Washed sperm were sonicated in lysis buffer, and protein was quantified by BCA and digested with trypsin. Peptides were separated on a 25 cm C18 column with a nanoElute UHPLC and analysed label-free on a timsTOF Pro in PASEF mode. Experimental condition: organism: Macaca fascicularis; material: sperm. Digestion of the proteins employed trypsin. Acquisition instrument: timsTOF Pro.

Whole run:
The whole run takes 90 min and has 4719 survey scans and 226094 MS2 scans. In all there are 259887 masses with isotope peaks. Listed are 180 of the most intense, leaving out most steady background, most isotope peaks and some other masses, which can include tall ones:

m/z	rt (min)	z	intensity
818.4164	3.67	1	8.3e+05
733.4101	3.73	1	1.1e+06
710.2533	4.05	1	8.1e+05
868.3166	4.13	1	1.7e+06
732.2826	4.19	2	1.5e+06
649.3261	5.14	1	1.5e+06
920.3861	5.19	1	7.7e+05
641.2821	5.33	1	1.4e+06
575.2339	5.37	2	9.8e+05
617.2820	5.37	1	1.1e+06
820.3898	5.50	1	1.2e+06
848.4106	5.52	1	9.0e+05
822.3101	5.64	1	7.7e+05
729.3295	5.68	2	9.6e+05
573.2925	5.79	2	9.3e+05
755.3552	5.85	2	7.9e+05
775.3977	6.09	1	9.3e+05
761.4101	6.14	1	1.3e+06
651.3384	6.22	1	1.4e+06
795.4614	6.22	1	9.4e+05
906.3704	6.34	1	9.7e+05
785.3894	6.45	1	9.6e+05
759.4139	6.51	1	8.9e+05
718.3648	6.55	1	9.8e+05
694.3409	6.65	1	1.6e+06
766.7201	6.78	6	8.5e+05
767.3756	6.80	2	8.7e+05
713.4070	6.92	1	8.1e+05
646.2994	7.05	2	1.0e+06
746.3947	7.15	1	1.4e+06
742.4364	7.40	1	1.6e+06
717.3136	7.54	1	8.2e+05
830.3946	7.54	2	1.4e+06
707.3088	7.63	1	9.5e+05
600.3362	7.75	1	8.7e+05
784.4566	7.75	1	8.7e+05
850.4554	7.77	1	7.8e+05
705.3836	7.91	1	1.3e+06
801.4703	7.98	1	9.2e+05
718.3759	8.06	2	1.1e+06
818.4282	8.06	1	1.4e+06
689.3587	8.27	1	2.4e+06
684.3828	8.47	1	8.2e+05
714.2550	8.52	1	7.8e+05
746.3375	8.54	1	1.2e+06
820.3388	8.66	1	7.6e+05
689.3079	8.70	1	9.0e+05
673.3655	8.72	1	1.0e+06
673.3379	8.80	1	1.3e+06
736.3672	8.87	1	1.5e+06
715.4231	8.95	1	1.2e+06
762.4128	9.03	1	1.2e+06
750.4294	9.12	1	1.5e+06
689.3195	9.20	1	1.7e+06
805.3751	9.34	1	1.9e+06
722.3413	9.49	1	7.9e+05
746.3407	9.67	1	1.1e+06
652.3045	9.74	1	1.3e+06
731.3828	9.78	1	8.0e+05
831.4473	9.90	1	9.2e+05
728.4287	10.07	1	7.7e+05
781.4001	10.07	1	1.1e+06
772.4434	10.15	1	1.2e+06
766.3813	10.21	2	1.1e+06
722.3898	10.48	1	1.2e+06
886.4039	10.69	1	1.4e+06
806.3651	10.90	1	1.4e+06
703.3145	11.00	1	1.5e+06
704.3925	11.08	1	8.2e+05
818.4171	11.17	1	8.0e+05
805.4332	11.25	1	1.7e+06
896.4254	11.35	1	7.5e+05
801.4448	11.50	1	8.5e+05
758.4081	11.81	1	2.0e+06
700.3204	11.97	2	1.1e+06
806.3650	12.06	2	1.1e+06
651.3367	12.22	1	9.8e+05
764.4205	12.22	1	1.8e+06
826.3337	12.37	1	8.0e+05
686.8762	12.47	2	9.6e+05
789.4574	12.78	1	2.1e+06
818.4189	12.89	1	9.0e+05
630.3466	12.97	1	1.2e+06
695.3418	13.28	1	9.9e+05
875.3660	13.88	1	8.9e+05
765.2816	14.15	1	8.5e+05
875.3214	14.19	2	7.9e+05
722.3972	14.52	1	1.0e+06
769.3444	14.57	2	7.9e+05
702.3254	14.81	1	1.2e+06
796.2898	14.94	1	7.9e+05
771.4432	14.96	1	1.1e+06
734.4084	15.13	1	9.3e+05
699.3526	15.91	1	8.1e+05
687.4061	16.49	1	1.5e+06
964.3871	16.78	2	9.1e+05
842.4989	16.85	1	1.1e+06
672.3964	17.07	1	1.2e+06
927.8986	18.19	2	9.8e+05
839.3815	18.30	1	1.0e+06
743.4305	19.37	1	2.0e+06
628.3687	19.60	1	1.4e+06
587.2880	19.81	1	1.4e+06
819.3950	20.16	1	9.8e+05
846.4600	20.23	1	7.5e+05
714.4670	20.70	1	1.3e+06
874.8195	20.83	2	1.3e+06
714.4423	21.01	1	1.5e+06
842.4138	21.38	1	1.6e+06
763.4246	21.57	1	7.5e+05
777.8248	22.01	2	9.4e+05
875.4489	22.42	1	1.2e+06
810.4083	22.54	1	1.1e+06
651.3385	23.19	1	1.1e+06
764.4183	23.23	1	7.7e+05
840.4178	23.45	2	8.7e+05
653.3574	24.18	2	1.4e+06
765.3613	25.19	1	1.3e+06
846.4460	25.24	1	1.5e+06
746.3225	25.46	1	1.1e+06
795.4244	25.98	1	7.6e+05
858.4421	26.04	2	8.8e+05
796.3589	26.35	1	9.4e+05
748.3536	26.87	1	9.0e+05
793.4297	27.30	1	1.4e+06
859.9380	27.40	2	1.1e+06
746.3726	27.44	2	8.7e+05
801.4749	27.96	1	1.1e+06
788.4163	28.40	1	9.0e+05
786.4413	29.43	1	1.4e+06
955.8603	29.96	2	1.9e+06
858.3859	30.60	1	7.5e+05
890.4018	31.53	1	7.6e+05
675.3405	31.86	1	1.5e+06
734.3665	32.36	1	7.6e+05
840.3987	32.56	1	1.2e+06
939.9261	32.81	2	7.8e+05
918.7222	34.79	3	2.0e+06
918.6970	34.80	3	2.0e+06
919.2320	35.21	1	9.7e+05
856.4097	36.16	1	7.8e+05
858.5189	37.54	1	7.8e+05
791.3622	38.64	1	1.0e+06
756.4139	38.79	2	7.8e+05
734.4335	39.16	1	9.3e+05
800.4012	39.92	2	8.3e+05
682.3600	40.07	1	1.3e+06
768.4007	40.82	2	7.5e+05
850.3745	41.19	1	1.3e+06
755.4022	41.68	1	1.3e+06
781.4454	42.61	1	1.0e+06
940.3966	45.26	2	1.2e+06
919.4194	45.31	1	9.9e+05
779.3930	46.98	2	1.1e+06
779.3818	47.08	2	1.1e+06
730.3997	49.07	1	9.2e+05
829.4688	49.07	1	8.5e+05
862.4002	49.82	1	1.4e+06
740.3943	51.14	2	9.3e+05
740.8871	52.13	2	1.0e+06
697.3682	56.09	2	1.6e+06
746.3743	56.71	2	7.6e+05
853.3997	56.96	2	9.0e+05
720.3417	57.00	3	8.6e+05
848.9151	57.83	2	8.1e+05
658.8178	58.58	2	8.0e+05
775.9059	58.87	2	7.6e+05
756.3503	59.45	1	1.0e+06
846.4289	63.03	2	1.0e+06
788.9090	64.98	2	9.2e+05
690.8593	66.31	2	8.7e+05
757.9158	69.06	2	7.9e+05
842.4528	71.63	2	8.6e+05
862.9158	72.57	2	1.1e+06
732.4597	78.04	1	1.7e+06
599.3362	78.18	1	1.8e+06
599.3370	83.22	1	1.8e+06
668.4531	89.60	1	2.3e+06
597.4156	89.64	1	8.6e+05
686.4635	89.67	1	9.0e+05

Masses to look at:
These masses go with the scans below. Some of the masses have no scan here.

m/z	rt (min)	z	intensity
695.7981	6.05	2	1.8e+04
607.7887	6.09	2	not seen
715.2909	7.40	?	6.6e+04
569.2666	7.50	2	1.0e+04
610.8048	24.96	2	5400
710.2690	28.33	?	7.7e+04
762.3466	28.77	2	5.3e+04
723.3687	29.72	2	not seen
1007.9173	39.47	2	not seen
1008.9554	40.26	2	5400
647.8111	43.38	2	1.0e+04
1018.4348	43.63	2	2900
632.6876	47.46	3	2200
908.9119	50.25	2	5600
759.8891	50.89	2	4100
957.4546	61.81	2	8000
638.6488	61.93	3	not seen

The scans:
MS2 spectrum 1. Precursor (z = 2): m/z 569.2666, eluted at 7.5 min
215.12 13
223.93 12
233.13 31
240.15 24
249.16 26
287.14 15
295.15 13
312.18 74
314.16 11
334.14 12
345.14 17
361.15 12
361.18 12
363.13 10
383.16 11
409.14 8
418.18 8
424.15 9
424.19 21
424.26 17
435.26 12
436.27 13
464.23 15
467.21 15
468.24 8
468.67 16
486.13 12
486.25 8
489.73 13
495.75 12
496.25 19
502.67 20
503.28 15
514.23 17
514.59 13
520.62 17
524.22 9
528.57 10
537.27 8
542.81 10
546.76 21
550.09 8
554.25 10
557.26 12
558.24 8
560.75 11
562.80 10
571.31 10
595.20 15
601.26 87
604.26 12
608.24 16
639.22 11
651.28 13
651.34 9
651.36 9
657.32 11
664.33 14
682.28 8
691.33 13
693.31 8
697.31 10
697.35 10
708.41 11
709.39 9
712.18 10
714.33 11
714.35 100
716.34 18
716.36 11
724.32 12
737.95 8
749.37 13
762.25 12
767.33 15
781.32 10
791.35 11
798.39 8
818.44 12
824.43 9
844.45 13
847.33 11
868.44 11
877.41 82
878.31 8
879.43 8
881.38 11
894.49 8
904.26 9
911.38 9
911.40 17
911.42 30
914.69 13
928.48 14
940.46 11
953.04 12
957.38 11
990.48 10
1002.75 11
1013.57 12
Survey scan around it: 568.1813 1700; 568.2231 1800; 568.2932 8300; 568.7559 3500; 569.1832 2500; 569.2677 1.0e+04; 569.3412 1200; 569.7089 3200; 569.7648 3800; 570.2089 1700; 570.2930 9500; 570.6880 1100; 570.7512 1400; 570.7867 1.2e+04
Fragment annotation:
ion	m/z
a2	233.13
y2-NH3	295.15
y2	312.18
b3	424.19
y8++	495.75
y4	514.23
b4	537.27
prec-NH3++	560.75
y5	601.26
b6-H2O	693.31
y6-NH3	697.31
y6	714.35
y7	877.41
y8	990.48
Possible sequences:
1) M(+15.99)LYLSSDHR (0.99)

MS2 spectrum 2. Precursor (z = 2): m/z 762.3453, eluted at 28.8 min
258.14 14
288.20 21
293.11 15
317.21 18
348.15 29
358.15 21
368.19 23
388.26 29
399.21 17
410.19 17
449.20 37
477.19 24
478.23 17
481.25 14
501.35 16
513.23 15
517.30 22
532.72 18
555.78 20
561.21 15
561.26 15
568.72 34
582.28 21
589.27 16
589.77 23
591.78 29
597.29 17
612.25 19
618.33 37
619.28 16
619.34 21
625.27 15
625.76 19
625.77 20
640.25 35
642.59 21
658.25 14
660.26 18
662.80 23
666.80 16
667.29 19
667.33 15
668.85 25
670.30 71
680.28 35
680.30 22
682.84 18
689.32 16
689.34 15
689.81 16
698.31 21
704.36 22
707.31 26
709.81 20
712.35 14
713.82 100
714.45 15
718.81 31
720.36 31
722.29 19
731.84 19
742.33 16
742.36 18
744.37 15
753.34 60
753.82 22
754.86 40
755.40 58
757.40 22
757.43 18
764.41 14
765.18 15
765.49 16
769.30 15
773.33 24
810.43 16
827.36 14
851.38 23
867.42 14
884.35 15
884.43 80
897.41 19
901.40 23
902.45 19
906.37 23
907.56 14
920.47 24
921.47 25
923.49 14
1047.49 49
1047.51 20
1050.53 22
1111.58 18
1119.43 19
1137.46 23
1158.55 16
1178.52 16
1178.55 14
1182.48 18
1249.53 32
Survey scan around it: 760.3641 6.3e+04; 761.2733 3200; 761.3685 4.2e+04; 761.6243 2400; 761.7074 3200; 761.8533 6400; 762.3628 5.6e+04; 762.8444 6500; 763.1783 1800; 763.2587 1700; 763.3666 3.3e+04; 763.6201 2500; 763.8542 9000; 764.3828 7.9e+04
Fragment annotation:
ion	m/z
y2-NH3	258.14
b3	348.15
y3	388.26
b4	477.19
y4	517.30
b9++	568.72
b10++	625.27
b10++ iso1	625.77
b5	640.25
y10++	670.30
b11-H2O++	680.30
y11++	713.82
prec-H2O++	753.34
y6	755.40
b6	769.30
y7-NH3	867.42
y7	884.43
b7	906.37
y8	1047.51
y9-H2O	1158.55
b10	1249.53
Possible sequences:
1) PSYEYEHTELQK (0.99)

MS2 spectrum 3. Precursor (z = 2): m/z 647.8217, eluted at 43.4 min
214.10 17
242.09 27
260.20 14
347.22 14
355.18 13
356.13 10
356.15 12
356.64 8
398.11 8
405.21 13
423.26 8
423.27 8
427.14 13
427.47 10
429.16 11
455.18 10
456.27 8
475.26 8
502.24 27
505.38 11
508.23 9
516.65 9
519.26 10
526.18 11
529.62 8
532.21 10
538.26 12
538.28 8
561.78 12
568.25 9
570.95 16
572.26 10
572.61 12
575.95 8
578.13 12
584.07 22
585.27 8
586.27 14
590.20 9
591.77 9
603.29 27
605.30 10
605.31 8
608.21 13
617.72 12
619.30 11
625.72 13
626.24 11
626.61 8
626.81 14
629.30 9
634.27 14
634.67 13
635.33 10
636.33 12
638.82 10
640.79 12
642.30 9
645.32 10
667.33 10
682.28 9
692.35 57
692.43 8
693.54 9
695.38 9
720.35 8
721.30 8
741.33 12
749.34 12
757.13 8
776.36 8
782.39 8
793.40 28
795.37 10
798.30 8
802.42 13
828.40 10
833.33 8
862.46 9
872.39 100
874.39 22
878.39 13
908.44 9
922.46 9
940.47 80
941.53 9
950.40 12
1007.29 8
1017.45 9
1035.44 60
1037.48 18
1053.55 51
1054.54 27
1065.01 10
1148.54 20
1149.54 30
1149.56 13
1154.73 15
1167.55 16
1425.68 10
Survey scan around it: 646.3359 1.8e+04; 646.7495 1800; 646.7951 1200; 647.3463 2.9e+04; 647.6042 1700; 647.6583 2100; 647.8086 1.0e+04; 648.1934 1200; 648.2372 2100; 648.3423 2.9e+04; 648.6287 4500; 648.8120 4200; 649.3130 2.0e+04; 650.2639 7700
Fragment annotation: no assignments
Possible sequences: no confident match

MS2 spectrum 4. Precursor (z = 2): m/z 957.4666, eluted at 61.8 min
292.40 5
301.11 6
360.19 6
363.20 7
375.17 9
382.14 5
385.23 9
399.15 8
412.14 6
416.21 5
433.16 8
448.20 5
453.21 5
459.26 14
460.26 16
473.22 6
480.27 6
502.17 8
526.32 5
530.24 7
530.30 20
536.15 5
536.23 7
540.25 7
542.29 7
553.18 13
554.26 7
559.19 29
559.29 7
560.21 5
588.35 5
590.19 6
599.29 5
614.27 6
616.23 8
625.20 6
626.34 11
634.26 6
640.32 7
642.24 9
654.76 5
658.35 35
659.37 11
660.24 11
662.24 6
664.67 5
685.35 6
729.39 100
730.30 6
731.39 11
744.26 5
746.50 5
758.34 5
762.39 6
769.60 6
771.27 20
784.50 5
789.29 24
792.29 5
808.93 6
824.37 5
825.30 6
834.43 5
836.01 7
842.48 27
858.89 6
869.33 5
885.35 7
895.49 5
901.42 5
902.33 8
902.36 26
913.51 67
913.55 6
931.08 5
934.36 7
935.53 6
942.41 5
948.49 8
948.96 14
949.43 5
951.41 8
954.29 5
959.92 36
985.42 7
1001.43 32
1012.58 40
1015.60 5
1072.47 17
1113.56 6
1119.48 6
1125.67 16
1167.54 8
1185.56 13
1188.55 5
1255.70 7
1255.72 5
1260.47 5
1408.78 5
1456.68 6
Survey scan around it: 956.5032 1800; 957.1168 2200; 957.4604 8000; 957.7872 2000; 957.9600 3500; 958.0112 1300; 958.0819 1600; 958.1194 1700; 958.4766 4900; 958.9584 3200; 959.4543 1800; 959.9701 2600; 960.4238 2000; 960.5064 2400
Fragment annotation:
ion	m/z
y3	360.19
y4	459.26
y5	530.30
b5	559.19
b6-H2O	642.24
y6	658.35
b6	660.24
y7	729.39
y15-H2O++	762.39
b7-H2O	771.27
b7	789.29
y8	842.48
b8-NH3	885.35
b8	902.36
y9	913.51
prec-NH3++	948.96
b9	1001.43
y10	1012.58
b10	1072.47
y11	1125.67
b11-H2O	1167.54
b11	1185.56
y14-H2O	1408.78
Possible sequences:
1) NEEDATELVALAQAVNAR (0.99)

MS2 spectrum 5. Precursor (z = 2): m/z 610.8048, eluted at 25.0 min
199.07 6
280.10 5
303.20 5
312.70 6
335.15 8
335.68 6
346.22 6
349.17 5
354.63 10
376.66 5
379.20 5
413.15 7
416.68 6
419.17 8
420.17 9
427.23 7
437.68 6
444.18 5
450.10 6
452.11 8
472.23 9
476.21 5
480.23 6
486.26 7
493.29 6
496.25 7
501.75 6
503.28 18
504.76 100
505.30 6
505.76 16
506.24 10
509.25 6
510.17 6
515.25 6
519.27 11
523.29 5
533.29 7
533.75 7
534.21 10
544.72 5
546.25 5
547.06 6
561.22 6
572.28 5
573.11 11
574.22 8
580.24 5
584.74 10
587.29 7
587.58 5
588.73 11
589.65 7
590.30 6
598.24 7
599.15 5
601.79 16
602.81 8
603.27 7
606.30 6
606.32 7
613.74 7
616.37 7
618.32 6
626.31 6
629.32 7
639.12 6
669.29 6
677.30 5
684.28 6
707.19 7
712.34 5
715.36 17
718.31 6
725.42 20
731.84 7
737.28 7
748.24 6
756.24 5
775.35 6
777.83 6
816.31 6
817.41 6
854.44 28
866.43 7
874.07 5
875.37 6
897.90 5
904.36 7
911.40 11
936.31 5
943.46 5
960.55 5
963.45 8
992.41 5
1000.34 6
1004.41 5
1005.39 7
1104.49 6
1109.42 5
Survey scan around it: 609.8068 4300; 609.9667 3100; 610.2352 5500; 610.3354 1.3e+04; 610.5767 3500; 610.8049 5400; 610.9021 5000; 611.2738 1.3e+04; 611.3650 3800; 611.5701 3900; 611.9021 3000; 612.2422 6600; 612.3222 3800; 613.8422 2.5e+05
Fragment annotation:
ion	m/z
y7-H2O++	427.23
b8++	480.23
y4-NH3	486.26
y8-NH3++	496.25
y4	503.28
y8++	504.76
b4	506.24
prec-H2O++	601.79
y6	715.36
b6	718.31
y7-NH3	854.44
Possible sequences:
1) PDHRPDQISR (0.65)

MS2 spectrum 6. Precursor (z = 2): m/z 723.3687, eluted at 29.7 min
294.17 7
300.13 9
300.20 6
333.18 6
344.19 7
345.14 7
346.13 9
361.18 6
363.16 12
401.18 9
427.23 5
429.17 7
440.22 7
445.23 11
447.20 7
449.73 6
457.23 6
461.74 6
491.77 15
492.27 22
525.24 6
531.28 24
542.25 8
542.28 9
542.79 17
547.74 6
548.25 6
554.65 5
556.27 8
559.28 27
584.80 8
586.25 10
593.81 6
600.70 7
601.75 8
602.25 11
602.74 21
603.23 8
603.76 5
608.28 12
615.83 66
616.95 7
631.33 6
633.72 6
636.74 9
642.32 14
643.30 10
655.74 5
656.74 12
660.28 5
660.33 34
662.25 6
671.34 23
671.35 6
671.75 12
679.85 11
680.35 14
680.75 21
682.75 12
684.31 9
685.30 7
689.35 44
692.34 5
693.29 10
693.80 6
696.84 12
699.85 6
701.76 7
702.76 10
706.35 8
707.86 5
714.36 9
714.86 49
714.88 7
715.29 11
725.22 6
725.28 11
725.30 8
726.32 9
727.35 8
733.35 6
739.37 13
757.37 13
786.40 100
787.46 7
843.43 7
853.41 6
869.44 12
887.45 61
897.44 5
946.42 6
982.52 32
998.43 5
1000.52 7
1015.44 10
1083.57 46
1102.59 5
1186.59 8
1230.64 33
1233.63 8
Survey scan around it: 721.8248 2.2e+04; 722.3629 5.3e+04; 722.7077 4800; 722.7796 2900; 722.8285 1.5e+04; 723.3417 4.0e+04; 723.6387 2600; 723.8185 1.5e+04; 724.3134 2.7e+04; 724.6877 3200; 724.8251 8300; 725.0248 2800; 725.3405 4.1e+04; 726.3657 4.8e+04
Fragment annotation:
ion	m/z
b3-NH3	346.13
b3	363.16
b4-NH3	429.17
y9-H2O++	491.77
a5	531.28
b5-NH3	542.25
y10++	542.28
b5	559.28
y11++	615.83
b6-H2O	642.32
b6-NH3	643.30
b6	660.33
y12-NH3++	671.34
y12++	679.85
y12++ iso1	680.35
y6	689.35
prec-H2O++	714.36
prec-NH3++	714.86
b7-H2O	739.37
b7	757.37
y7	786.40
y8-H2O	869.44
y8	887.45
y9-H2O	982.52
y9	1000.52
y10	1083.57
y11	1230.64
Possible sequences:
1) SQFT(-18.01)ITPGSEQIR (0.60)
2) SQFTIT(-18.01)PGSEQIR (0.20)

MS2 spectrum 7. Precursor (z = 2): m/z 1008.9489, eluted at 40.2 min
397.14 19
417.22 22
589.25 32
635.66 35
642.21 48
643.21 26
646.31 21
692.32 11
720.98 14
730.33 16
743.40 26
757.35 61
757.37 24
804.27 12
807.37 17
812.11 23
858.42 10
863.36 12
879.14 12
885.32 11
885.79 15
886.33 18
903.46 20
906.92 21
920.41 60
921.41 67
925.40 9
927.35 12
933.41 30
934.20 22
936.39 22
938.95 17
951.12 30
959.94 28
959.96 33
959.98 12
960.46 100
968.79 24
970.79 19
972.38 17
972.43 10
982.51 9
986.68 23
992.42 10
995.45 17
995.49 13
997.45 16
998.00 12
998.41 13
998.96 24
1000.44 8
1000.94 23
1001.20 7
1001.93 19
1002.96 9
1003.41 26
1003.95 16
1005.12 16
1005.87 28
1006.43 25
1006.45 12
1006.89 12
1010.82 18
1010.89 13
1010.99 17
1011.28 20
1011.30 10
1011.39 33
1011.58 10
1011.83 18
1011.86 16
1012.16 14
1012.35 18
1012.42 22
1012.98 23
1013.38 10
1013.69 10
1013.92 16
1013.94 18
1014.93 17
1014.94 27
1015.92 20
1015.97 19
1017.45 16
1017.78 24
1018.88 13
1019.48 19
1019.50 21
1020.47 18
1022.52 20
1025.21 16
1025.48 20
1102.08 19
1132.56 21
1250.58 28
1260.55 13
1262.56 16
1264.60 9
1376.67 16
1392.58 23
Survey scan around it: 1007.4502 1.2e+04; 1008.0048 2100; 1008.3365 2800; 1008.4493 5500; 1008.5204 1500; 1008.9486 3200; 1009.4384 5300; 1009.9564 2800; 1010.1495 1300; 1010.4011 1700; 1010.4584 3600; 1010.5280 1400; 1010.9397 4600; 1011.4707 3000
Fragment annotation:
ion	m/z
b3	397.14
y3	417.22
y5	589.25
y7	757.35
b7	885.32
y8	920.41
y8 iso1	921.41
y16-NH3++	936.39
prec-H3PO4++	959.98
b8	998.41
prec-NH3++	1000.44
y9	1019.48
y10	1132.56
b10	1260.55
y12	1376.67
Possible sequences:
1) KTS(+79.97)EDIMLVYPAGDQNR (0.55)
2) KT(+79.97)SEDIMLVYPAGDQNR (0.15)

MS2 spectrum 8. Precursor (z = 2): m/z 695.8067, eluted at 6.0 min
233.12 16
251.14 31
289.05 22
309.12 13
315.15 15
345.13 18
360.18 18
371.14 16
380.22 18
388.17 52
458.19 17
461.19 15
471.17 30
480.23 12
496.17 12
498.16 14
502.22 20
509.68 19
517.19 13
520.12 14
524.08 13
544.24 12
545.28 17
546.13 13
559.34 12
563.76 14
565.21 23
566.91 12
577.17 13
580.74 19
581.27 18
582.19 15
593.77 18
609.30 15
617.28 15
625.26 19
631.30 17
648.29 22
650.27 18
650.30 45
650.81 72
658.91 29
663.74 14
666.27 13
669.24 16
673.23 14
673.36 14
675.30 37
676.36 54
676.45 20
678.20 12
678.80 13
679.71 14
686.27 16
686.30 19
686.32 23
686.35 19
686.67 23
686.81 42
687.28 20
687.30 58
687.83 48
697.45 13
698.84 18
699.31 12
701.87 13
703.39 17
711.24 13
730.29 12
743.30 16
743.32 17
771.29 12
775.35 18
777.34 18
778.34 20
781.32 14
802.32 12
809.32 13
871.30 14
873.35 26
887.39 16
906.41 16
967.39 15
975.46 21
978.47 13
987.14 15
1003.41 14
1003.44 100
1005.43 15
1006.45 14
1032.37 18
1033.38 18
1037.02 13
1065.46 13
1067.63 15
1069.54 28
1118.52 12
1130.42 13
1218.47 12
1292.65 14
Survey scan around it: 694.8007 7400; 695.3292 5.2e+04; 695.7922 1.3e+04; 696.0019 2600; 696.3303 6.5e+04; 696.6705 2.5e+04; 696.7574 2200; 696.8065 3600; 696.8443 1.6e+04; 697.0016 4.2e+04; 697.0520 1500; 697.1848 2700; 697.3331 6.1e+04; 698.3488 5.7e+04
Fragment annotation:
ion	m/z
a3	360.18
b3-NH3	371.14
b3	388.17
y8++	502.22
y5-NH3	631.30
y5	648.29
prec-H2O++	686.81
prec-NH3++	687.30
b6	743.32
y6	777.34
y7	906.41
y8	1003.44
b8	1032.37
b8 iso1	1033.38
Possible sequences:
1) AC(+57.02)RPEEEC(+57.02)LAR (0.98)

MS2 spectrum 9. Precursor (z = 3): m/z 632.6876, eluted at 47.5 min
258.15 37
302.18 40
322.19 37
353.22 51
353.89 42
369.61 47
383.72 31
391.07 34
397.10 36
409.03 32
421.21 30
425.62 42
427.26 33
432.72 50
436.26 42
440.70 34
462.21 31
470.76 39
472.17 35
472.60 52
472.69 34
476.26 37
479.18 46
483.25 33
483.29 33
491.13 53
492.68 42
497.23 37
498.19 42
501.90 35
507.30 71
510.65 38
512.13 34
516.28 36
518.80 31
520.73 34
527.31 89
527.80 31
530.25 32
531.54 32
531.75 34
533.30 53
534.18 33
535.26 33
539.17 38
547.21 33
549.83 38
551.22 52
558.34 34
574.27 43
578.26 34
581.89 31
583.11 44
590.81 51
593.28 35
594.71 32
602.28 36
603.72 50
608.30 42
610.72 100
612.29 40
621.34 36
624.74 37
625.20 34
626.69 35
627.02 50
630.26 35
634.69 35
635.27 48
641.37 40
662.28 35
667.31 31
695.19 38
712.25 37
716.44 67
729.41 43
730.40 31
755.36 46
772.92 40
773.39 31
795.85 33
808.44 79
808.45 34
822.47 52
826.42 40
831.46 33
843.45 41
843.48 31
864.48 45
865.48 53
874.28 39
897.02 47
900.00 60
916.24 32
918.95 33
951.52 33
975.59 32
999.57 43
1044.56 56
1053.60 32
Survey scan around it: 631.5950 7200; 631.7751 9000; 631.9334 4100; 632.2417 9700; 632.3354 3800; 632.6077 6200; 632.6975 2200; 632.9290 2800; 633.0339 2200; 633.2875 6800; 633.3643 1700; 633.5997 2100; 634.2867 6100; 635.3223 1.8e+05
Fragment annotation:
ion	m/z
y2-H2O	258.15
b6++	302.18
b4	353.22
b8++	427.26
b9++	470.76
b10++	527.31
y4	533.30
y10++	590.81
prec-H2O+++	626.69
prec-NH3+++	627.02
b7	716.44
y6	729.41
y7-NH3	826.42
y7	843.45
y15++	864.48
y16++	900.00
b10	1053.60
Possible sequences:
1) PAIAHLIHSLNPVKEEK (0.99)

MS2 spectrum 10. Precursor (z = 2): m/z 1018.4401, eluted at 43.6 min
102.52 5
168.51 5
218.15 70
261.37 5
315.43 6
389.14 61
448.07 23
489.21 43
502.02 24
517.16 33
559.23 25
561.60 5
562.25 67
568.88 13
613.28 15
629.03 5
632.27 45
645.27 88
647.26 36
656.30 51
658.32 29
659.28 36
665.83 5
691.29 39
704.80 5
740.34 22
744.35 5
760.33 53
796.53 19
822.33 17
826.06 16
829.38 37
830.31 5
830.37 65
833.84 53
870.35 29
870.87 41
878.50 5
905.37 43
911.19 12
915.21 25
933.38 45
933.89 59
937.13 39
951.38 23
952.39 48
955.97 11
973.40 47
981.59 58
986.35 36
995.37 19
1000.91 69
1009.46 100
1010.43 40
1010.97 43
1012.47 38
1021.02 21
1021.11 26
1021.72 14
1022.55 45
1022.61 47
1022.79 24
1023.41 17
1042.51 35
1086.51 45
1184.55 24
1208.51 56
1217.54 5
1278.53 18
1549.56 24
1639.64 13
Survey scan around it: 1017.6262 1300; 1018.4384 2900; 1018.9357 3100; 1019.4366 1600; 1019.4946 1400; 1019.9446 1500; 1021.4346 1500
Fragment annotation:
ion	m/z
int. C(+57.02)EV	389.14
y4	562.25
b7	659.28
y5	691.29
b8-H2O	740.34
y6	822.33
b9	829.38
y13++	833.84
y16++	933.38
y16++ iso1	933.89
y7	951.38
y10	1278.53
Possible sequences:
1) GLGAAC(+57.02)EVAQQEMEYDHK (0.99)

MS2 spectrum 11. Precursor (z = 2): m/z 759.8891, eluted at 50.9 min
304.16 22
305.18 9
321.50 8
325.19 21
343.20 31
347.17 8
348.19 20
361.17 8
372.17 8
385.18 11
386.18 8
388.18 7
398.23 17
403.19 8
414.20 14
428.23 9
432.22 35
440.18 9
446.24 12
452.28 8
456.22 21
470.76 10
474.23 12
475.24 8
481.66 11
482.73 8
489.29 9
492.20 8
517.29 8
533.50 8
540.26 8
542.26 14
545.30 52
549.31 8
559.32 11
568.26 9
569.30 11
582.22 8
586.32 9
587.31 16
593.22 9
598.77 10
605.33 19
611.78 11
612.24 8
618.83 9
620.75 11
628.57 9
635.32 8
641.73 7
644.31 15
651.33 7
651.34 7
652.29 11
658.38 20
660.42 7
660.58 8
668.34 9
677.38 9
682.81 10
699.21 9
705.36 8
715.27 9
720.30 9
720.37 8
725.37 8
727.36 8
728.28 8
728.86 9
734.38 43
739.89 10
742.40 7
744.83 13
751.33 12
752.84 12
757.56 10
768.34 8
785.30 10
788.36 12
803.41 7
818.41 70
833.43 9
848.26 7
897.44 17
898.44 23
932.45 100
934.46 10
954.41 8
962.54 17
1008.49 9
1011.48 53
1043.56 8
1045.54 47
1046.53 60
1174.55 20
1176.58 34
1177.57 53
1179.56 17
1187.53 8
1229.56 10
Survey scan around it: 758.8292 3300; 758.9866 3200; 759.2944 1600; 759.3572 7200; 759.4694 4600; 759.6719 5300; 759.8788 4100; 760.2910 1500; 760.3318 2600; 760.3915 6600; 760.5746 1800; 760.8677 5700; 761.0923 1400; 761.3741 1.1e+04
Fragment annotation:
ion	m/z
y2	304.16
b4-H2O	325.19
b4	343.20
int. ATVM	403.19
y3-H2O	414.20
y3	432.22
a5	446.24
b5-H2O	456.22
b5	474.23
y4	545.30
a6	559.32
b6-H2O	569.30
b6	587.31
y5	658.38
y6	818.41
y7	932.45
y8	1045.54
y8 iso1	1046.53
y9	1176.58
Possible sequences:
1) AATVMINC(+57.02)LLQER (0.99)

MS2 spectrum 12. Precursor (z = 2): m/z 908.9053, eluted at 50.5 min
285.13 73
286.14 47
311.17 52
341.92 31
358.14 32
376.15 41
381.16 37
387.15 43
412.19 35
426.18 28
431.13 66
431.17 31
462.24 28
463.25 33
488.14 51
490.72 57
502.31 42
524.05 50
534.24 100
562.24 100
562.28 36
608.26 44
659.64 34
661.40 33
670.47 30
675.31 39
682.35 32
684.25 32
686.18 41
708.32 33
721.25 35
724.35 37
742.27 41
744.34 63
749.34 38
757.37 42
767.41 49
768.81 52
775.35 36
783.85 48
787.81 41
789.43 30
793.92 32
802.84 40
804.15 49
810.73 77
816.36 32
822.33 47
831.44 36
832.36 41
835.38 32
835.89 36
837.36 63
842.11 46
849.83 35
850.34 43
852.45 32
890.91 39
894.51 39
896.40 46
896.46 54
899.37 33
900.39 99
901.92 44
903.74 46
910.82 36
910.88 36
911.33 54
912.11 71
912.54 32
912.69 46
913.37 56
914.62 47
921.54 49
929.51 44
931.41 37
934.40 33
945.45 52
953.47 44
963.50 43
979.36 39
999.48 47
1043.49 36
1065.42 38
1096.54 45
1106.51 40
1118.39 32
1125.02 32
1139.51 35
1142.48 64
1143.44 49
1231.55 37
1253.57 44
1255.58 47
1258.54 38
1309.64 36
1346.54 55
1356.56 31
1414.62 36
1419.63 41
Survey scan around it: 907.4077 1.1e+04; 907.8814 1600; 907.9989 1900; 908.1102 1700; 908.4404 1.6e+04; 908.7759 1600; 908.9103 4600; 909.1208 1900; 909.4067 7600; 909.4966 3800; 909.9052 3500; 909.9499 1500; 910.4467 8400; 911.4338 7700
Fragment annotation:
ion	m/z
b2	285.13
b3-H2O	381.16
a4	534.24
b4	562.24
y6	708.32
b6-H2O	744.34
y7	837.36
prec-NH3++	900.39
y11	1255.58
Possible sequences:
1) HFNYLSFAEMDEVSK (0.90)

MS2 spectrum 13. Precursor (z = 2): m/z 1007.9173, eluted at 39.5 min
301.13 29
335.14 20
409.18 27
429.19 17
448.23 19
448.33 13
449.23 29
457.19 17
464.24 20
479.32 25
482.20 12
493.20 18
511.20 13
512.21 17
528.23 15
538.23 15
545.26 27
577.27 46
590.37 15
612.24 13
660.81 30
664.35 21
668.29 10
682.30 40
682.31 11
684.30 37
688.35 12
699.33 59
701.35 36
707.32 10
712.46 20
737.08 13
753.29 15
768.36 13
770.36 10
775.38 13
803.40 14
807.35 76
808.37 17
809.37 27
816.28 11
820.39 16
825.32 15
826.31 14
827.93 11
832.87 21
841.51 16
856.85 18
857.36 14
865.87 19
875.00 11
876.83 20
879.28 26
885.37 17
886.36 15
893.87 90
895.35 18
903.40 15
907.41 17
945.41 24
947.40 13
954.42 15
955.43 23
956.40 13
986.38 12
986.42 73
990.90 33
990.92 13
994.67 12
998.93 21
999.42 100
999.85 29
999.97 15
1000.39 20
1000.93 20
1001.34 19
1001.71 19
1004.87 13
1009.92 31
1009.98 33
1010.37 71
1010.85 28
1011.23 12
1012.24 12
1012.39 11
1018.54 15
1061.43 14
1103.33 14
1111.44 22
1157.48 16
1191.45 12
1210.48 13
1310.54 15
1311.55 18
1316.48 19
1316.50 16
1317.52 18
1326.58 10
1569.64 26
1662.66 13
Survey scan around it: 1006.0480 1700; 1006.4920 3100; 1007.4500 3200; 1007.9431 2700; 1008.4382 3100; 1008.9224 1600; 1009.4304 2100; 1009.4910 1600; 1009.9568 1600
Fragment annotation:
ion	m/z
y3	448.23
b6	528.23
y4	577.27
b7-NH3	682.31
b7	699.33
y14-NH3++	856.85
y15++	893.87
y7	954.42
prec-H2O++	998.93
prec-NH3++	999.42
b11-NH3	1191.45
y10	1316.50
Possible sequences:
1) DLGGNAK(+43.01)C(+57.02)SDFTEEIC(+57.02)R (0.40)

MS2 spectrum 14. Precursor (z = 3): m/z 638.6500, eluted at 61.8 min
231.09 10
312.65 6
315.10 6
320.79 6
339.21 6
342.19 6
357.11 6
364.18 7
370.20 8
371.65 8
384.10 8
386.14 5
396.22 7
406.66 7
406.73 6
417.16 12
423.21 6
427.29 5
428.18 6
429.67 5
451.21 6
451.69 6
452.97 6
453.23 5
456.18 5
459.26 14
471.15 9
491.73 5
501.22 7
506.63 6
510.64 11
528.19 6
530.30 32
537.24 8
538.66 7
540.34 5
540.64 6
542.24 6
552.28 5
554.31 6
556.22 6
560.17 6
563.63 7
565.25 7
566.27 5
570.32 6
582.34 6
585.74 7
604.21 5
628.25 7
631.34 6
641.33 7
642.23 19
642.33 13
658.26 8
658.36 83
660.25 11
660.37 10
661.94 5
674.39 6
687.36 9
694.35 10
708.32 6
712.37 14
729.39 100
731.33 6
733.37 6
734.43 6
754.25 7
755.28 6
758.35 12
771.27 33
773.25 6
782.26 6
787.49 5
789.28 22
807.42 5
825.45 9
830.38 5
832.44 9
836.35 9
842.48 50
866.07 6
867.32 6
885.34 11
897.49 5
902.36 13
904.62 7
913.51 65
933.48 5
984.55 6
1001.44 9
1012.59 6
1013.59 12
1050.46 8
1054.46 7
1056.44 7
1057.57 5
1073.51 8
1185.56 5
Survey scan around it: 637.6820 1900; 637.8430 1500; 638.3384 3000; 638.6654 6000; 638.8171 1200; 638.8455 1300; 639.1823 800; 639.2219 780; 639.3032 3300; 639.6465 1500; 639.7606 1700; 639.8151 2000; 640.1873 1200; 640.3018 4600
The same neutral mass as scan 4, in a different charge state and at about the same time. Recurring here: that scan's b11, y4, y5, y6, y7, y8, y9 and y10.
Fragment annotation:
ion	m/z
int. TE	231.09
int. AQAV	370.20
int. EDAT	417.16
y4	459.26
y5	530.30
y6-NH3	641.33
b6-H2O	642.23
y6	658.36
b6	660.25
y7-NH3	712.37
y7	729.39
b7-H2O	771.27
b7	789.28
y8-NH3	825.45
y8	842.48
b8-NH3	885.34
b8	902.36
y9	913.51
b9	1001.44
y10	1012.59
b10-H2O	1054.46
b11	1185.56
Possible sequences:
1) NEEDATELVALAQAVNAR (0.99)

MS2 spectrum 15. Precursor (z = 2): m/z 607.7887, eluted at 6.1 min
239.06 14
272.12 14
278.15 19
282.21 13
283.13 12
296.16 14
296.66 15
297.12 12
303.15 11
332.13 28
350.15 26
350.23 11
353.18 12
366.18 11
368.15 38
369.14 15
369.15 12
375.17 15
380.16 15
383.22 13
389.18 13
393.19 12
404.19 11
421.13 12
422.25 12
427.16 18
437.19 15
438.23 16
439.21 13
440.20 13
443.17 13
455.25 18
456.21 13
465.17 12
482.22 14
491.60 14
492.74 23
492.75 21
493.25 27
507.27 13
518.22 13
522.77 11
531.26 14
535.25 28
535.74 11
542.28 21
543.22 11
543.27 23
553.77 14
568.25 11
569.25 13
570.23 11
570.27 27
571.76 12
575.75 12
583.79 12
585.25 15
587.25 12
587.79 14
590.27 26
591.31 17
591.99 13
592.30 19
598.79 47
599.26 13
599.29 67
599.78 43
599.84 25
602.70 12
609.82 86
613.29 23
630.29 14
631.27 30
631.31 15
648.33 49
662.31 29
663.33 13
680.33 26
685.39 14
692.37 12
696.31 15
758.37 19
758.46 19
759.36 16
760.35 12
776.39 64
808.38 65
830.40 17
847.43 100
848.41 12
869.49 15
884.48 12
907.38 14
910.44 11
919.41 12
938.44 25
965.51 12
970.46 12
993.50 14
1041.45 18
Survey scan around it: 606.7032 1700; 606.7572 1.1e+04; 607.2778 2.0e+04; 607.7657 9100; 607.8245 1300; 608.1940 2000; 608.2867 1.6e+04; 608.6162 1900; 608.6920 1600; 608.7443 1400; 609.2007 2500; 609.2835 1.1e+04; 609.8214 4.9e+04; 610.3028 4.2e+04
Fragment annotation:
ion	m/z
y2	278.15
b3-H2O	350.15
b3	368.15
y3-H2O	389.18
y8++	492.75
y4-NH3	518.22
y4	535.25
y9++	543.27
prec-H2O++	598.79
prec-H2O++ iso1	599.29
y5-NH3	631.31
y5	648.33
b6-H2O	662.31
b6	680.33
y6-H2O	758.37
y6-NH3	759.36
y6	776.39
b7	808.38
y7-NH3	830.40
y7	847.43
b8-H2O	919.41
Possible sequences:
1) ETHAQLQEMK (0.99)

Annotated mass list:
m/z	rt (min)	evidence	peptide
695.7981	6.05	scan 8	AC(+57.02)RPEEEC(+57.02)LAR
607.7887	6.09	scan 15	ETHAQLQEMK
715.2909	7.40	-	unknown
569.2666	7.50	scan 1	M(+15.99)LYLSSDHR
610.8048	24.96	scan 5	PDHRPDQISR (uncertain)
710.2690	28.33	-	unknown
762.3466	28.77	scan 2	PSYEYEHTELQK
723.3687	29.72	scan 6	SQFT(-18.01)ITPGSEQIR (uncertain)
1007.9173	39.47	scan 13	DLGGNAK(+43.01)C(+57.02)SDFTEEIC(+57.02)R (only a guess)
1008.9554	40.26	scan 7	KTS(+79.97)EDIMLVYPAGDQNR (uncertain)
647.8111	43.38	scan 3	unknown
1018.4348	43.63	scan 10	GLGAAC(+57.02)EVAQQEMEYDHK
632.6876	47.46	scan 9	PAIAHLIHSLNPVKEEK
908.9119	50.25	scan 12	HFNYLSFAEMDEVSK
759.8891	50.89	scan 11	AATVMINC(+57.02)LLQER
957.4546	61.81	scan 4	NEEDATELVALAQAVNAR
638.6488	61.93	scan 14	NEEDATELVALAQAVNAR